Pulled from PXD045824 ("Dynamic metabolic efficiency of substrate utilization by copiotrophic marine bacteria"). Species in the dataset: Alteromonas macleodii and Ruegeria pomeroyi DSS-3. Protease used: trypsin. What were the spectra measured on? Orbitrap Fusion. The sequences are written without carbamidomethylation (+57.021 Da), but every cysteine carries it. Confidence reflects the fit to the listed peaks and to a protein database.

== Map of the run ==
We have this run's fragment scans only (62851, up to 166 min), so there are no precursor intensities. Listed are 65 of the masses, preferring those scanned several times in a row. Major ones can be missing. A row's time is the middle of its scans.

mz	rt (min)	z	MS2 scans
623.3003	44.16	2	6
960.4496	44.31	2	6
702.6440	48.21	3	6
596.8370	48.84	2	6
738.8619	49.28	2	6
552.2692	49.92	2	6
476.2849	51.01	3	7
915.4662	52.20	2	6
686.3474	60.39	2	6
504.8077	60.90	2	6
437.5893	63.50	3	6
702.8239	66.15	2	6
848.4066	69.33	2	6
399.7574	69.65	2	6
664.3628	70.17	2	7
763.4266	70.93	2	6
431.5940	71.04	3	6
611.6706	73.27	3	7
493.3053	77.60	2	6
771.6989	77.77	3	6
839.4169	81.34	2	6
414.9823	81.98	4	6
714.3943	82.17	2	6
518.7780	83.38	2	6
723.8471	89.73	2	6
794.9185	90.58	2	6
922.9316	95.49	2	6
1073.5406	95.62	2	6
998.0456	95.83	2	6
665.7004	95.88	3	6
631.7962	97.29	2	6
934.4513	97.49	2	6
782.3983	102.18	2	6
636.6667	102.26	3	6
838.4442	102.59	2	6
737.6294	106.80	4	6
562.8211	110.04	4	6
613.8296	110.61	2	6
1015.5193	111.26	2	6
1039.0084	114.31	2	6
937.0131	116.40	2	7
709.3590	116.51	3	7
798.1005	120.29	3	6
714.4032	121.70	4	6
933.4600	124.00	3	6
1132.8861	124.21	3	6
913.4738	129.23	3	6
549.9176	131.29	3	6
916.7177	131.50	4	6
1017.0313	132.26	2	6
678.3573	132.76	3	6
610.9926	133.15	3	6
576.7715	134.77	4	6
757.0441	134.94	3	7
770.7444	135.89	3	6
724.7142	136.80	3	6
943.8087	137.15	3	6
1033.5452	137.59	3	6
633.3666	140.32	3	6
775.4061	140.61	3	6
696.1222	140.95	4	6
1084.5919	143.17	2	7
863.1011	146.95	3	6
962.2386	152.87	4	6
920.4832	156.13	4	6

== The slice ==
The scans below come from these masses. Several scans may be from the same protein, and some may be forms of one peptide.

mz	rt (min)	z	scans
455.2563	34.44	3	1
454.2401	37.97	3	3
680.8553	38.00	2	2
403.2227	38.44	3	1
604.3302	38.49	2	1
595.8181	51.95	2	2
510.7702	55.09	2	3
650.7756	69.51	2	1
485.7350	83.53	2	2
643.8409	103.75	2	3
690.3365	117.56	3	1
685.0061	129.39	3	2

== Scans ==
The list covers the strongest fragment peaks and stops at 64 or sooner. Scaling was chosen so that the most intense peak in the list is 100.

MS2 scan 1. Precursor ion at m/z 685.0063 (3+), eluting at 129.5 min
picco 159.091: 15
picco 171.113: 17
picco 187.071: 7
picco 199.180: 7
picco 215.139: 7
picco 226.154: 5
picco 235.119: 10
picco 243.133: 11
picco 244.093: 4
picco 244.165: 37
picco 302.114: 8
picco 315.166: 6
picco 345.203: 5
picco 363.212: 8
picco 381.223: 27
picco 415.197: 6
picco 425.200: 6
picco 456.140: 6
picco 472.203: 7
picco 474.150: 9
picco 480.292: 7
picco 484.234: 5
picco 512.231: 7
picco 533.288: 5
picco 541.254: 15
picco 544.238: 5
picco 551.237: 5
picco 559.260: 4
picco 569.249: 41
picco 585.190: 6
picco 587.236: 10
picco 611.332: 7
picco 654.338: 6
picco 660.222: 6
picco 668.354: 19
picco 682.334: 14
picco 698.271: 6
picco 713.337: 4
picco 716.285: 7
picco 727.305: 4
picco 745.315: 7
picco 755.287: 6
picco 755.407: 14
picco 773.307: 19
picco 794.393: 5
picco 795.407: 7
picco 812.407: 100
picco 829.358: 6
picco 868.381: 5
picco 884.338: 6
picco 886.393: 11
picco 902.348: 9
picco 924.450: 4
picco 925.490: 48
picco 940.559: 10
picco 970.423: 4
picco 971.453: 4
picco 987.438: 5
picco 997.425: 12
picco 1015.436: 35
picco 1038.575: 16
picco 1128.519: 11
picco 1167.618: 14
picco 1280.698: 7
Peak annotations: [(159.091, "Imm-W"), (171.113, "b2"), (187.071, "internal-GE"), (215.139, "internal-LE-CO"), (226.154, "y2-H2O"), (235.119, "internal-HP"), (243.133, "internal-LE"), (244.093, "internal-GEG"), (244.165, "y2"), (302.114, "internal-DW"), (315.166, "internal-LGSG"), (363.212, "y3-H2O"), (381.223, "y3"), (415.197, "internal-DWL"), (472.203, "b5"), (480.292, "y4"), (544.238, "internal-DWLE"), (587.236, "b6"), (611.332, "y5"), (668.354, "y6"), (745.315, "a7"), (773.307, "b7"), (794.393, "y8-H2O"), (812.407, "y8"), (868.381, "b8-H2O"), (886.393, "b8"), (925.490, "y9"), (987.438, "a9"), (997.425, "b9-H2O"), (1015.436, "b9"), (1038.575, "y10"), (1128.519, "b10"), (1167.618, "y11"), (1280.698, "y12")]
Putative peptide: IGEGDDWLEILGSGMVHPK
Assignment confidence: very strong

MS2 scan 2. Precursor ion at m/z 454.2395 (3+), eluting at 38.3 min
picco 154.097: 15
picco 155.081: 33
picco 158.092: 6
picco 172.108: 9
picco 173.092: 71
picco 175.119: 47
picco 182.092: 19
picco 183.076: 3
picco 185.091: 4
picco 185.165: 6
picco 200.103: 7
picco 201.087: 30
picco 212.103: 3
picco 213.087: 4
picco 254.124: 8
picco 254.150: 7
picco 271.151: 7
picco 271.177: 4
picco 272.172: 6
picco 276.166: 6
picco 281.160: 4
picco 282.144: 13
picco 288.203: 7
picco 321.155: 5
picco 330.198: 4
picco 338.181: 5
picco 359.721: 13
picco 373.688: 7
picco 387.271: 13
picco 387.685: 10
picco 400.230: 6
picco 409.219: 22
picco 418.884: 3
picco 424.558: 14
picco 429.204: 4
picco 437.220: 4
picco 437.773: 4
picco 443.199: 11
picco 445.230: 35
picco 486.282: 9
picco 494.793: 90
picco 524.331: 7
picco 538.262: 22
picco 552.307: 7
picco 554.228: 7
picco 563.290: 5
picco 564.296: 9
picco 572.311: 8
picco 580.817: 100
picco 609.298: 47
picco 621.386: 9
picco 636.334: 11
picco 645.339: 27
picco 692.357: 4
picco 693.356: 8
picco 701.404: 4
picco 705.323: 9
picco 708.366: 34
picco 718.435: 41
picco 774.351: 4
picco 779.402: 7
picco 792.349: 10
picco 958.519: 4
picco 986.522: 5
Peak annotations: [(158.092, "y1-NH3"), (173.092, "a2"), (175.119, "y1"), (183.076, "b2-H2O"), (201.087, "b2"), (271.151, "internal-NR"), (271.177, "y2-NH3"), (288.203, "y2"), (359.721, "y6^2"), (387.271, "y3"), (437.773, "y7^2"), (443.199, "internal-GDNR"), (486.282, "y8-NH3^2"), (494.793, "y8^2"), (524.331, "y4"), (552.307, "y9^2"), (580.817, "y10^2"), (621.386, "y5"), (636.334, "y11-H2O^2"), (645.339, "y11^2"), (701.404, "y6-NH3"), (718.435, "y6")]
Putative peptide: AEGDNRPPHVLR
Assignment confidence: very strong

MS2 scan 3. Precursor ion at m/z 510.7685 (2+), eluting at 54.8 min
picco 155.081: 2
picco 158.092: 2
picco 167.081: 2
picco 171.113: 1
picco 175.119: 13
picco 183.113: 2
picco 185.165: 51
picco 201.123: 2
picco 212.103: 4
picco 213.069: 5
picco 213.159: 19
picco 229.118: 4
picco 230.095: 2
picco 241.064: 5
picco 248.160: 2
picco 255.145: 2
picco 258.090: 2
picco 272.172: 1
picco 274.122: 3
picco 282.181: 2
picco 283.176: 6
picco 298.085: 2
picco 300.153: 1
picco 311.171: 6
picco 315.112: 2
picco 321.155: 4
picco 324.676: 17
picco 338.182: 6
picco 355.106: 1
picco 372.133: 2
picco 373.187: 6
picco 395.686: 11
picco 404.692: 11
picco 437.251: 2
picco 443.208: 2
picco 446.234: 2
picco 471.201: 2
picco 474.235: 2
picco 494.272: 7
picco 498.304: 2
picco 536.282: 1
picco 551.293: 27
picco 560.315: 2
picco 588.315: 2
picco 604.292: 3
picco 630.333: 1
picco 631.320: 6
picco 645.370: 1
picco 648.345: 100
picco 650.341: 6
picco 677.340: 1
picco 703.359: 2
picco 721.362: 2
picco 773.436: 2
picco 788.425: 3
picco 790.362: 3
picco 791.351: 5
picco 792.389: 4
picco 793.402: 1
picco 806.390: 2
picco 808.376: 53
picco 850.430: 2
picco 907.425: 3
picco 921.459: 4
Peak annotations: [(155.081, "internal-PG"), (158.092, "y1-NH3"), (175.119, "y1"), (185.165, "a2"), (212.103, "internal-PGG"), (213.159, "b2"), (230.095, "internal-CP-CO"), (258.090, "internal-CP"), (274.122, "internal-IC"), (311.171, "internal-PGGV"), (315.112, "internal-CPG"), (321.155, "y2-NH3"), (324.676, "y6^2"), (338.182, "y2"), (372.133, "internal-CPGG"), (373.187, "b3"), (404.692, "y7^2"), (437.251, "y3"), (474.235, "internal-PGGVY"), (494.272, "y4"), (551.293, "y5"), (631.320, "y6-NH3"), (648.345, "y6"), (791.351, "y7-NH3"), (808.376, "y7"), (921.459, "y8")]
Putative peptide: VICPGGVYR
Assignment confidence: very strong

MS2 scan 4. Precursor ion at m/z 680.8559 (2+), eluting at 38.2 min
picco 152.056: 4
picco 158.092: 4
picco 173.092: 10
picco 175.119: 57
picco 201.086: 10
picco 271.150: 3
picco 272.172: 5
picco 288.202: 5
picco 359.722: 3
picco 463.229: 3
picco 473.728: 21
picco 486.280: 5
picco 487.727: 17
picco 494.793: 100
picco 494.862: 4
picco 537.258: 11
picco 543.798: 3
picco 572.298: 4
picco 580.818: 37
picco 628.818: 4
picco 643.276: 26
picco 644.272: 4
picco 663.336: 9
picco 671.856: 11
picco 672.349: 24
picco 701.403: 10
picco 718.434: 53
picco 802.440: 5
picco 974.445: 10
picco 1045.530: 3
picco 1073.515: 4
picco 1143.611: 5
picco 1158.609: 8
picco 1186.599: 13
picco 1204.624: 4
Same neutral mass as scan 2, at another charge and at about the same time. The peaks in common include scan 2's b2, y1, y2, y6, y6^2, y8^2 and y10^2.
Peak annotations: [(158.092, "y1-NH3"), (173.092, "a2"), (175.119, "y1"), (201.086, "b2"), (271.150, "internal-NR"), (288.202, "y2"), (359.722, "y6^2"), (486.280, "y8-NH3^2"), (487.727, "b9^2"), (494.793, "y8^2"), (537.258, "b10^2"), (543.798, "y9-NH3^2"), (572.298, "y10-NH3^2"), (580.818, "y10^2"), (643.276, "b6"), (671.856, "precursor-H2O^2"), (672.349, "precursor-NH3^2"), (701.403, "y6-NH3"), (718.434, "y6"), (974.445, "b9"), (1073.515, "b10"), (1143.611, "y10-NH3"), (1186.599, "b11")]
Putative peptide: AEGDNRPPHVLR
Assignment confidence: very strong

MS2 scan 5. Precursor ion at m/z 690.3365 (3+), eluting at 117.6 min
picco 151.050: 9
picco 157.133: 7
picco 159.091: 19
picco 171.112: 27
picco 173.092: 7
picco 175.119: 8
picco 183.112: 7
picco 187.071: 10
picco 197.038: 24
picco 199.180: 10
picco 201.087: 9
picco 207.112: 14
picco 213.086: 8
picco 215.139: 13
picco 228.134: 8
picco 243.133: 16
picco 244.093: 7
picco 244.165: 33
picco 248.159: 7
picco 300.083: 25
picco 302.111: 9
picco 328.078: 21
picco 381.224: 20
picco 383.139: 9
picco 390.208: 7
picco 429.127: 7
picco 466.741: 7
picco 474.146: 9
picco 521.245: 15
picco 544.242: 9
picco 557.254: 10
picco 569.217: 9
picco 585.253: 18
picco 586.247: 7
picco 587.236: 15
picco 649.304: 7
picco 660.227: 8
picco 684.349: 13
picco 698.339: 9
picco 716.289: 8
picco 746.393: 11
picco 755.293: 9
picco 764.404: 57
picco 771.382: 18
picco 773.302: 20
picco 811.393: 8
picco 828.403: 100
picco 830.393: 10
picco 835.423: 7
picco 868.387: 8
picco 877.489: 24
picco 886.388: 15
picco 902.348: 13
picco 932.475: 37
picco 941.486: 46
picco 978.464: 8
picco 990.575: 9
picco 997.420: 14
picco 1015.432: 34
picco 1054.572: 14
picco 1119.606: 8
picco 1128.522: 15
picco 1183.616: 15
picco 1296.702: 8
Compared with scan 1, the neutral mass is about 15.99 Da heavier. Shared peaks include that scan's b2, b6, b7, b8, b9, b10, y2 and y3. Shifted by that mass: that scan's y6 to 684.349, y8 to 828.403, y9 to 941.486, y10 to 1054.572, y11 to 1183.616.
Peak annotations: [(159.091, "Imm-W"), (171.112, "b2"), (187.071, "internal-GE"), (215.139, "internal-LE-CO"), (243.133, "internal-LE"), (244.093, "internal-GEG"), (244.165, "y2"), (302.111, "internal-DW"), (381.224, "y3"), (544.242, "internal-DWLE"), (569.217, "b6-H2O"), (587.236, "b6"), (684.349, "y6"), (755.293, "b7-H2O"), (764.404, "y8-CH4SO"), (771.382, "y7"), (773.302, "b7"), (828.403, "y8"), (868.387, "b8-H2O"), (877.489, "y9-CH4SO"), (886.388, "b8"), (941.486, "y9"), (978.464, "y18^2"), (990.575, "y10-CH4SO"), (997.420, "b9-H2O"), (1015.432, "b9"), (1054.572, "y10"), (1128.522, "b10"), (1183.616, "y11"), (1296.702, "y12")]
Putative peptide: IGEGDDWLEILGSGM(ox)VHPK
Assignment confidence: very strong

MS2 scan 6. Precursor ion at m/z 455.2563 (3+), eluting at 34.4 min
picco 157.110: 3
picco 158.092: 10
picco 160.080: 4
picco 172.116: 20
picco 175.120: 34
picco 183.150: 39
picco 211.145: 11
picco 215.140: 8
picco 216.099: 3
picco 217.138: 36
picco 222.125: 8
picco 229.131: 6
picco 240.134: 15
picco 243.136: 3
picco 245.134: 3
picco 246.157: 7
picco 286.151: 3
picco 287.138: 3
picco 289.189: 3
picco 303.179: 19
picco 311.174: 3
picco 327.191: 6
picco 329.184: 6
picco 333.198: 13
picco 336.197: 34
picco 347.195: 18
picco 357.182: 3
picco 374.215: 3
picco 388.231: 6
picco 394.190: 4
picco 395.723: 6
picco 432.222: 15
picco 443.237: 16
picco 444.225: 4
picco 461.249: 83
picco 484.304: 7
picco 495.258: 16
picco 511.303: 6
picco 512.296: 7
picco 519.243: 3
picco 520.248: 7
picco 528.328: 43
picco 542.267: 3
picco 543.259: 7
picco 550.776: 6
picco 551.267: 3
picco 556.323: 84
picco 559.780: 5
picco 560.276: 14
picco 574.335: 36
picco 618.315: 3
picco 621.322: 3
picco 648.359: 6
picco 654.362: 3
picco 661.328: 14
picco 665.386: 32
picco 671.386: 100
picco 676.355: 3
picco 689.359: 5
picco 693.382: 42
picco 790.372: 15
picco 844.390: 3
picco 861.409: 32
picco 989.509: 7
Peak annotations: [(157.110, "y1-H2O"), (158.092, "y1-NH3"), (175.120, "y1"), (183.150, "internal-PI-CO"), (211.145, "internal-PI"), (215.140, "internal-TL"), (216.099, "internal-SQ"), (222.125, "b4^2"), (229.131, "y2-NH3"), (246.157, "y2"), (287.138, "internal-QGT"), (311.174, "internal-ISQ-H2O"), (327.191, "y6-H2O^2"), (329.184, "internal-ISQ"), (336.197, "y6^2"), (347.195, "b6^2"), (374.215, "y3"), (395.723, "b7^2"), (443.237, "b4"), (444.225, "y4-NH3"), (461.249, "y4"), (528.328, "a5"), (556.323, "b5"), (574.335, "y5"), (654.362, "y6-NH3"), (665.386, "a6"), (671.386, "y6"), (676.355, "b6-NH3"), (693.382, "b6")]
Putative peptide: RQGTLHPISQAR
Assignment confidence: very strong
Further peaks fit a co-eluting peptide: MLEKAETQEQR (3+, m/z 454.89): b2 245.134, y2 303.179, y3 432.222, y5 661.328, y6 790.372, y7 861.409, y8 989.509

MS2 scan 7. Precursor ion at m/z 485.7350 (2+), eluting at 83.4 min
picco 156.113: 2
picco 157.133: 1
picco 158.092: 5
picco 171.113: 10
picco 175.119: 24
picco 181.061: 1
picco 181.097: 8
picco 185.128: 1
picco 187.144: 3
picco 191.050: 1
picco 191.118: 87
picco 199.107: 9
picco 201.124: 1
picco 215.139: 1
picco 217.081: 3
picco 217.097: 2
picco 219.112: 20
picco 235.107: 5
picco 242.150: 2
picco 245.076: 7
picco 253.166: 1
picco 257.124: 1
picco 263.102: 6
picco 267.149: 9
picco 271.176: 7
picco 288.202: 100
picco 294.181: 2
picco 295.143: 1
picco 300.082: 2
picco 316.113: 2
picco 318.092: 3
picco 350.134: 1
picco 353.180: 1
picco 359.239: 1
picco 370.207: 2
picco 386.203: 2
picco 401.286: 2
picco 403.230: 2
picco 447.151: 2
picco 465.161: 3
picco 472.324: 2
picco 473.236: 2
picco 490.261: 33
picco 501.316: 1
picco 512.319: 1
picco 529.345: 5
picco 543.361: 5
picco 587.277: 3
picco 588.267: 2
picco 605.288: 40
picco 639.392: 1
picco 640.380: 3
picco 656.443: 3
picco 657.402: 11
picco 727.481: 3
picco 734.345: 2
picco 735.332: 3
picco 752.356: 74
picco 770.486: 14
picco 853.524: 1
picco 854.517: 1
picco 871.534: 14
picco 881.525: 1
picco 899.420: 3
Peak annotations: [(158.092, "y1-NH3"), (175.119, "y1"), (191.118, "a2"), (219.112, "b2"), (235.107, "internal-FD-CO"), (263.102, "internal-FD"), (267.149, "internal-FF-CO"), (271.176, "y2-NH3"), (288.202, "y2"), (295.143, "internal-FF"), (300.082, "internal-DSD-H2O"), (318.092, "internal-DSD"), (350.134, "internal-FDS"), (386.203, "y3-NH3"), (403.230, "y3"), (465.161, "internal-FDSD"), (473.236, "y4-NH3"), (490.261, "y4"), (587.277, "y5-H2O"), (588.267, "y5-NH3"), (605.288, "y5"), (734.345, "y6-H2O"), (735.332, "y6-NH3"), (752.356, "y6"), (899.420, "y7")]
Putative peptide: AFFDSDLR
Assignment confidence: very strong
Further peaks fit a co-eluting peptide: PTIQQLIR (2+, m/z 484.80): b2 199.107, y3 401.286, y4 529.345, y5 657.402, y6 770.486, y7 871.534

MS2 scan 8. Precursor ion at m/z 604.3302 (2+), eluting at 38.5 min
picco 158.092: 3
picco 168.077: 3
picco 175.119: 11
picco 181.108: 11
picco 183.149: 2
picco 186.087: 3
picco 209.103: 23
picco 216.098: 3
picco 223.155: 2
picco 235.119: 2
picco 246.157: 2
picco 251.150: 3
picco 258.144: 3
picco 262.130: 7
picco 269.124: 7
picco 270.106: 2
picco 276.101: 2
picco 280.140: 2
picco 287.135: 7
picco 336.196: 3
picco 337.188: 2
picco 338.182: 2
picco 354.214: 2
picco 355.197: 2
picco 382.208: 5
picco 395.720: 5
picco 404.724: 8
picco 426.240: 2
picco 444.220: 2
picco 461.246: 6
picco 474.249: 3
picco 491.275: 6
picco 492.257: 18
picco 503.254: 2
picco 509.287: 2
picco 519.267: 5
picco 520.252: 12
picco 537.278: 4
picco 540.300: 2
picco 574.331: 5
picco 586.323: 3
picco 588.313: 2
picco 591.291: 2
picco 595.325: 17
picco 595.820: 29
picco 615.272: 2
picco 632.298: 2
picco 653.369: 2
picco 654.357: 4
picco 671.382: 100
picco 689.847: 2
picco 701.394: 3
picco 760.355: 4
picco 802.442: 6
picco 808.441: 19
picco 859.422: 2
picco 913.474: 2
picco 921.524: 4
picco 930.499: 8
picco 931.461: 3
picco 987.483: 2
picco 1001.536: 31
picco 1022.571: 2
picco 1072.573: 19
Compared with scan 6, this peptide measures about 156.10 Da lighter. Shared peaks include that scan's y1, y2, y4, y5, y6 and y6^2. Shifted by that mass: scan 6's b4 to 287.135 (b3 here), b6 to 537.278 (b5 here).
Peak annotations: [(158.092, "a2"), (168.077, "b2-H2O"), (175.119, "y1"), (186.087, "b2"), (216.098, "internal-SQ"), (223.155, "internal-LH-CO"), (235.119, "internal-HP"), (246.157, "y2"), (251.150, "internal-LH"), (269.124, "b3-H2O"), (270.106, "b3-NH3"), (287.135, "b3"), (336.196, "y6^2"), (382.208, "b4-H2O"), (395.720, "y7-H2O^2"), (404.724, "y7^2"), (444.220, "y4-NH3"), (461.246, "y4"), (519.267, "b5-H2O"), (520.252, "b5-NH3"), (537.278, "b5"), (540.300, "y10^2"), (574.331, "y5"), (595.325, "precursor-H2O^2"), (595.820, "precursor-NH3^2"), (653.369, "y6-H2O"), (654.357, "y6-NH3"), (671.382, "y6"), (808.441, "y7"), (921.524, "y8"), (1022.571, "y9")]
Putative peptide: QGTLHPISQAR
Assignment confidence: very strong
Further peaks fit a co-eluting peptide: HAAQTLQVGER (2+, m/z 605.32): b2 209.103, b3 280.140, y5 588.313, y6 701.394, y7 802.442, y8 930.499, y9 1001.536, y10 1072.573

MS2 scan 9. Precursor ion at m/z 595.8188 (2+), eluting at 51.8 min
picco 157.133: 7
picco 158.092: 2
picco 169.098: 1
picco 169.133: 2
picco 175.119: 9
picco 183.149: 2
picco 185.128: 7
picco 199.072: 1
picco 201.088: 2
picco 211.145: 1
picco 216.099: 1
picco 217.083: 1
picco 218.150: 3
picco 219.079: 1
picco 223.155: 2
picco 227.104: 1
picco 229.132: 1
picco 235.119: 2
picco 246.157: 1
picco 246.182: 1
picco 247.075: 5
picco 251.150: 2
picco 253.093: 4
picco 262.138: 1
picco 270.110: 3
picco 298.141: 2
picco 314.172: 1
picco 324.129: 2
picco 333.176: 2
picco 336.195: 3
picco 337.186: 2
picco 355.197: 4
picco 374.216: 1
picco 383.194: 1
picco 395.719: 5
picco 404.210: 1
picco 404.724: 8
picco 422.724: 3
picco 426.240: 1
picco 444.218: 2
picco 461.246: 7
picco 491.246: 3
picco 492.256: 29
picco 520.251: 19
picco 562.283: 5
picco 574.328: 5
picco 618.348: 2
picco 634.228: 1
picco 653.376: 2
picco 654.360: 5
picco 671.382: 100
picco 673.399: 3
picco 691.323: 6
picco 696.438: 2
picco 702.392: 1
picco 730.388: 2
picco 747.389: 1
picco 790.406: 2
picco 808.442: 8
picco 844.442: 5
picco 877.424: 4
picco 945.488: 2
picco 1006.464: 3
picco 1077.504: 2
Relative to scan 8, the neutral mass is about 17.02 Da lighter. The peaks in common include scan 8's y1, y2, y4, y5, y6, y6^2, y7 and y7^2. Moved by the same mass: that scan's b3 to 270.110, b5 to 520.251.
Peak annotations: [(158.092, "y1-NH3"), (175.119, "y1"), (183.149, "internal-PI-CO"), (211.145, "internal-PI"), (216.099, "internal-SQ"), (223.155, "internal-LH-CO"), (229.132, "y2-NH3"), (235.119, "internal-HP"), (246.157, "y2"), (251.150, "internal-LH"), (270.110, "b3"), (336.195, "y6^2"), (355.197, "a4"), (374.216, "y3"), (383.194, "b4"), (395.719, "y7-H2O^2"), (404.724, "y7^2"), (444.218, "y4-NH3"), (461.246, "y4"), (492.256, "a5"), (520.251, "b5"), (574.328, "y5"), (653.376, "y6-H2O"), (654.360, "y6-NH3"), (671.382, "y6"), (702.392, "a7"), (730.388, "b7"), (808.442, "y7")]
Putative peptide: (pyro)-QGTLHPISQAR
Assignment confidence: very strong
Further peaks fit a co-eluting peptide: LAESVEASADAK (2+, m/z 595.80): b2 185.128, y2 218.150, b3 314.172, y3 333.176, y4 404.210, y5 491.246, y6 562.283, y7 691.323, y9 877.424, y10 1006.464, y11 1077.504

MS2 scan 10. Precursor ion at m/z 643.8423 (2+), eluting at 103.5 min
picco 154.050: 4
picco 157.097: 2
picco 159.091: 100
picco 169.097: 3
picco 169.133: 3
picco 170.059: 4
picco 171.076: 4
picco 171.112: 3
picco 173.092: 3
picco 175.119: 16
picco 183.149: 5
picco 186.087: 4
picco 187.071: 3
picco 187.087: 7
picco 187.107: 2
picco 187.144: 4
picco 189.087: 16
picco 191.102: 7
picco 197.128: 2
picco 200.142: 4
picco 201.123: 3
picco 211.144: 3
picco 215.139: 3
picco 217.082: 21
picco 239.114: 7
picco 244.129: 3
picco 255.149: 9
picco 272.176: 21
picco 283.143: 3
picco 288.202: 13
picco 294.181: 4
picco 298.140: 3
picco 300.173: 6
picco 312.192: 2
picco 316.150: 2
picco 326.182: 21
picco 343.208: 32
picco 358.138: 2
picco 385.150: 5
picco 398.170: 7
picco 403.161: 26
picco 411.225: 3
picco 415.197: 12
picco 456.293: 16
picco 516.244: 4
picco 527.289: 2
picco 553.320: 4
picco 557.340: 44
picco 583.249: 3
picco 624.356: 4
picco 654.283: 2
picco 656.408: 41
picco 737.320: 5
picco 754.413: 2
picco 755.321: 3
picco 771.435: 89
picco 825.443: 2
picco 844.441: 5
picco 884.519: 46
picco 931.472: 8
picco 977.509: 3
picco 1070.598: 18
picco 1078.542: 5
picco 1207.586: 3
Peak annotations: [(159.091, "Imm-W"), (169.097, "internal-PA"), (175.119, "y1"), (183.149, "internal-LP-CO"), (187.144, "internal-TL-CO"), (189.087, "a2"), (197.128, "internal-TL-H2O"), (201.123, "internal-VT"), (211.144, "internal-LP"), (215.139, "internal-TL"), (217.082, "b2"), (272.176, "internal-WL-CO"), (294.181, "internal-TLP-H2O"), (298.140, "internal-DVT-H2O"), (300.173, "internal-WL"), (312.192, "internal-TLP"), (316.150, "internal-DVT"), (326.182, "y3-NH3"), (343.208, "y3"), (385.150, "b3-H2O"), (403.161, "b3"), (415.197, "internal-WLD"), (456.293, "y4"), (516.244, "b4"), (527.289, "y9-NH3^2"), (557.340, "y5"), (656.408, "y6"), (754.413, "y7-NH3"), (771.435, "y7"), (884.519, "y8"), (1070.598, "y9")]
Putative peptide: SEWLDVTLPAR
Assignment confidence: very strong
Further peaks fit a co-eluting peptide: THTQDATPLTLGQEFSGYAHQIR (4+, m/z 643.57): b2 239.114, y2 288.202, y4 553.320, b5 583.249, y5 624.356, b6 654.283, y7 844.441, y8 931.472, y9 1078.542, y10 1207.586

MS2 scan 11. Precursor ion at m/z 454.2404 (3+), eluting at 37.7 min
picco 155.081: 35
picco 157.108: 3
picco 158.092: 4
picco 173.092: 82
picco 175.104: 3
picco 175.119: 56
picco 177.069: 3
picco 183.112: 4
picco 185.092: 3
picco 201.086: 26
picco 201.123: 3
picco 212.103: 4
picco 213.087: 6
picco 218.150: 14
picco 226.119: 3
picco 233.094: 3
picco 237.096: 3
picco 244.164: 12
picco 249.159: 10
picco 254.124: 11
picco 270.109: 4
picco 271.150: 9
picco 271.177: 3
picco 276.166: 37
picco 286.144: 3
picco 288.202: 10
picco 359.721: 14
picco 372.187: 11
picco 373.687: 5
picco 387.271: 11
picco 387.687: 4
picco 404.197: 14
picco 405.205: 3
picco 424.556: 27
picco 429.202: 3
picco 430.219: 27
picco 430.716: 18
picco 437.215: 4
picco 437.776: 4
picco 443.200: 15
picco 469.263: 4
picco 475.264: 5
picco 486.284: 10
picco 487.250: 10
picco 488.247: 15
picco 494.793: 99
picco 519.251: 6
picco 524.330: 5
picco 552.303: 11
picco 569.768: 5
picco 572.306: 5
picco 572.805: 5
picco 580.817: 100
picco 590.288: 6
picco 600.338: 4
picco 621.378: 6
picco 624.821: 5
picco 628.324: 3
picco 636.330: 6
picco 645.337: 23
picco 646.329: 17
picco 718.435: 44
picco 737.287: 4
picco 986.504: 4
Same neutral mass as scan 4, in a different charge state and at about the same time. Shared peaks include that scan's b2, y1, y2, y6, y6^2, y8^2 and y10^2.
Peak annotations: [(157.108, "y1-H2O"), (158.092, "y1-NH3"), (173.092, "a2"), (175.119, "y1"), (201.086, "b2"), (271.150, "internal-NR"), (271.177, "y2-NH3"), (288.202, "y2"), (359.721, "y6^2"), (387.271, "y3"), (437.776, "y7^2"), (443.200, "internal-GDNR"), (486.284, "y8-NH3^2"), (494.793, "y8^2"), (524.330, "y4"), (552.303, "y9^2"), (572.306, "y10-NH3^2"), (572.805, "y10-NH3^2 M+1"), (580.817, "y10^2"), (621.378, "y5"), (636.330, "y11-H2O^2"), (645.337, "y11^2"), (718.435, "y6")]
Putative peptide: AEGDNRPPHVLR
Assignment confidence: very strong

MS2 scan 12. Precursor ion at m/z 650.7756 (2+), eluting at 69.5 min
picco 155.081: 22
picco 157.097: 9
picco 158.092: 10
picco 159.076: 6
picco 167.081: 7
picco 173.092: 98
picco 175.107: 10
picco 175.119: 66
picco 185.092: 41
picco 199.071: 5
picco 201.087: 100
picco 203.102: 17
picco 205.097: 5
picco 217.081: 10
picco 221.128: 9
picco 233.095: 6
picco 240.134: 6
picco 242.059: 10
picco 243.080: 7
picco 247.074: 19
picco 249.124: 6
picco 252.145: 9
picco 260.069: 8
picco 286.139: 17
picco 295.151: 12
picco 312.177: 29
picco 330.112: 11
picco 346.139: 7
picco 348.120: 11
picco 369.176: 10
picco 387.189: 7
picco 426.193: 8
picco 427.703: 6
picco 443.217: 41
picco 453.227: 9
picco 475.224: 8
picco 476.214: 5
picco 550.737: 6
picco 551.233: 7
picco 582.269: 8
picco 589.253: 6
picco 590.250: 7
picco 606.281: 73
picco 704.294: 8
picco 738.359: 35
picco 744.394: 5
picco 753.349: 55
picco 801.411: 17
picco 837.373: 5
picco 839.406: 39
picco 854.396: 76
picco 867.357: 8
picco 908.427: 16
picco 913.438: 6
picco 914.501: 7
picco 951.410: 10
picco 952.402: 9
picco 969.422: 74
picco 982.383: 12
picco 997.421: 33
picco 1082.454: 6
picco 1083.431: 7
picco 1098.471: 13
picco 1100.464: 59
Peak annotations: [(158.092, "y1-NH3"), (173.092, "a2"), (175.119, "y1"), (199.071, "internal-DT-H2O"), (201.087, "b2"), (217.081, "internal-DT"), (221.128, "internal-TF-CO"), (247.074, "internal-MD"), (249.124, "internal-TF"), (295.151, "y2-NH3"), (312.177, "y2"), (330.112, "internal-MDT-H2O"), (348.120, "internal-MDT"), (426.193, "y3-NH3"), (427.703, "y6^2"), (443.217, "y3"), (476.214, "y7-H2O^2"), (550.737, "y8^2"), (589.253, "y4-NH3"), (606.281, "y4"), (753.349, "y5"), (837.373, "y6-NH3"), (854.396, "y6"), (951.410, "y7-H2O"), (952.402, "y7-NH3"), (969.422, "y7"), (1082.454, "y8-H2O"), (1083.431, "y8-NH3"), (1100.464, "y8")]
Putative peptide: AEMDTFYMHR
Assignment confidence: very strong
Further peaks fit a co-eluting peptide: FGLDYNDANDR (2+, m/z 650.28): b2 205.097, y4 475.224, y5 590.250, y6 704.294, y7 867.357, y8 982.383

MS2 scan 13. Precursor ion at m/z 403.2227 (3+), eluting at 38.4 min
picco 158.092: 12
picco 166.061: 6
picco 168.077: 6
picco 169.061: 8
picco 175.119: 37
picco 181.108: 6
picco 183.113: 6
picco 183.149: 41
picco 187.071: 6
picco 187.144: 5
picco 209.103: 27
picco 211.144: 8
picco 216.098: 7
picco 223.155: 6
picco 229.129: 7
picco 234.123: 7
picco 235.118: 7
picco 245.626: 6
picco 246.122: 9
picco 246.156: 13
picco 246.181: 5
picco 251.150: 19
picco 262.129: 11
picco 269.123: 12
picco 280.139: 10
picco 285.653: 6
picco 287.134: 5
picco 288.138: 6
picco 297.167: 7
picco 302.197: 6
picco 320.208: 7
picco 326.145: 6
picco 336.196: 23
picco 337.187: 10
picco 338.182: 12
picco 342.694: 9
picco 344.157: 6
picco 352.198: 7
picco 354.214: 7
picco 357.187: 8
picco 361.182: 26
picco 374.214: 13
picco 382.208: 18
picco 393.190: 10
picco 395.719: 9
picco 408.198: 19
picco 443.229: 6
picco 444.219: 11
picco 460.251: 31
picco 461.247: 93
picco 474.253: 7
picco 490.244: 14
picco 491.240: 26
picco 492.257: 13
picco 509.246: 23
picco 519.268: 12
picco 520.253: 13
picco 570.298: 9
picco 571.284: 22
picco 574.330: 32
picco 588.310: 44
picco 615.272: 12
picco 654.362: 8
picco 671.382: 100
Same neutral mass as scan 8, at another charge and at about the same time. The peaks in common include scan 8's b3, y1, y2, y4, y5, y6 and y6^2.
Peak annotations: [(158.092, "a2"), (168.077, "b2-H2O"), (169.061, "b2-NH3"), (175.119, "y1"), (183.149, "internal-PI-CO"), (211.144, "internal-PI"), (216.098, "internal-SQ"), (223.155, "internal-LH-CO"), (229.129, "y2-NH3"), (235.118, "internal-HP"), (246.156, "y2"), (251.150, "internal-LH"), (269.123, "b3-H2O"), (287.134, "b3"), (336.196, "y6^2"), (352.198, "internal-TLH"), (357.187, "y3-NH3"), (374.214, "y3"), (382.208, "b4-H2O"), (395.719, "y7-H2O^2"), (444.219, "y4-NH3"), (461.247, "y4"), (519.268, "b5-H2O"), (520.253, "b5-NH3"), (574.330, "y5"), (654.362, "y6-NH3"), (671.382, "y6")]
Putative peptide: QGTLHPISQAR
Assignment confidence: very strong

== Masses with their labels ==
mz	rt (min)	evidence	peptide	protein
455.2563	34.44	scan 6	RQGTLHPISQAR	pheS
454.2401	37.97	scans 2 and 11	AEGDNRPPHVLR	pheS
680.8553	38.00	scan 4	AEGDNRPPHVLR	pheS
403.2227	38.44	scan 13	QGTLHPISQAR	pheS
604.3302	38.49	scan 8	QGTLHPISQAR	pheS
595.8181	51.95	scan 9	(pyro)-QGTLHPISQAR	pheS
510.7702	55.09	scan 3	VICPGGVYR	pheS
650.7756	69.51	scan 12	AEMDTFYMHR	pheS
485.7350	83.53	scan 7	AFFDSDLR	pheS
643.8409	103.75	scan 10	SEWLDVTLPAR	pheS
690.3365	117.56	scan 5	IGEGDDWLEILGSGM(ox)VHPK	pheS
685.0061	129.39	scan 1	IGEGDDWLEILGSGMVHPK	pheS

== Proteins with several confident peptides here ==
- Scans 1, 2, 3, 4, 5, 6, 7, 8, 9, 10, 11, 12 and 13: 8 peptides of Phenylalanine--tRNA ligase alpha subunit (pheS, Q5LMG9). These scans cover residues 86-96, 99-110, 150-171, 191-199, 275-293 and 329-336 of its 357 residues.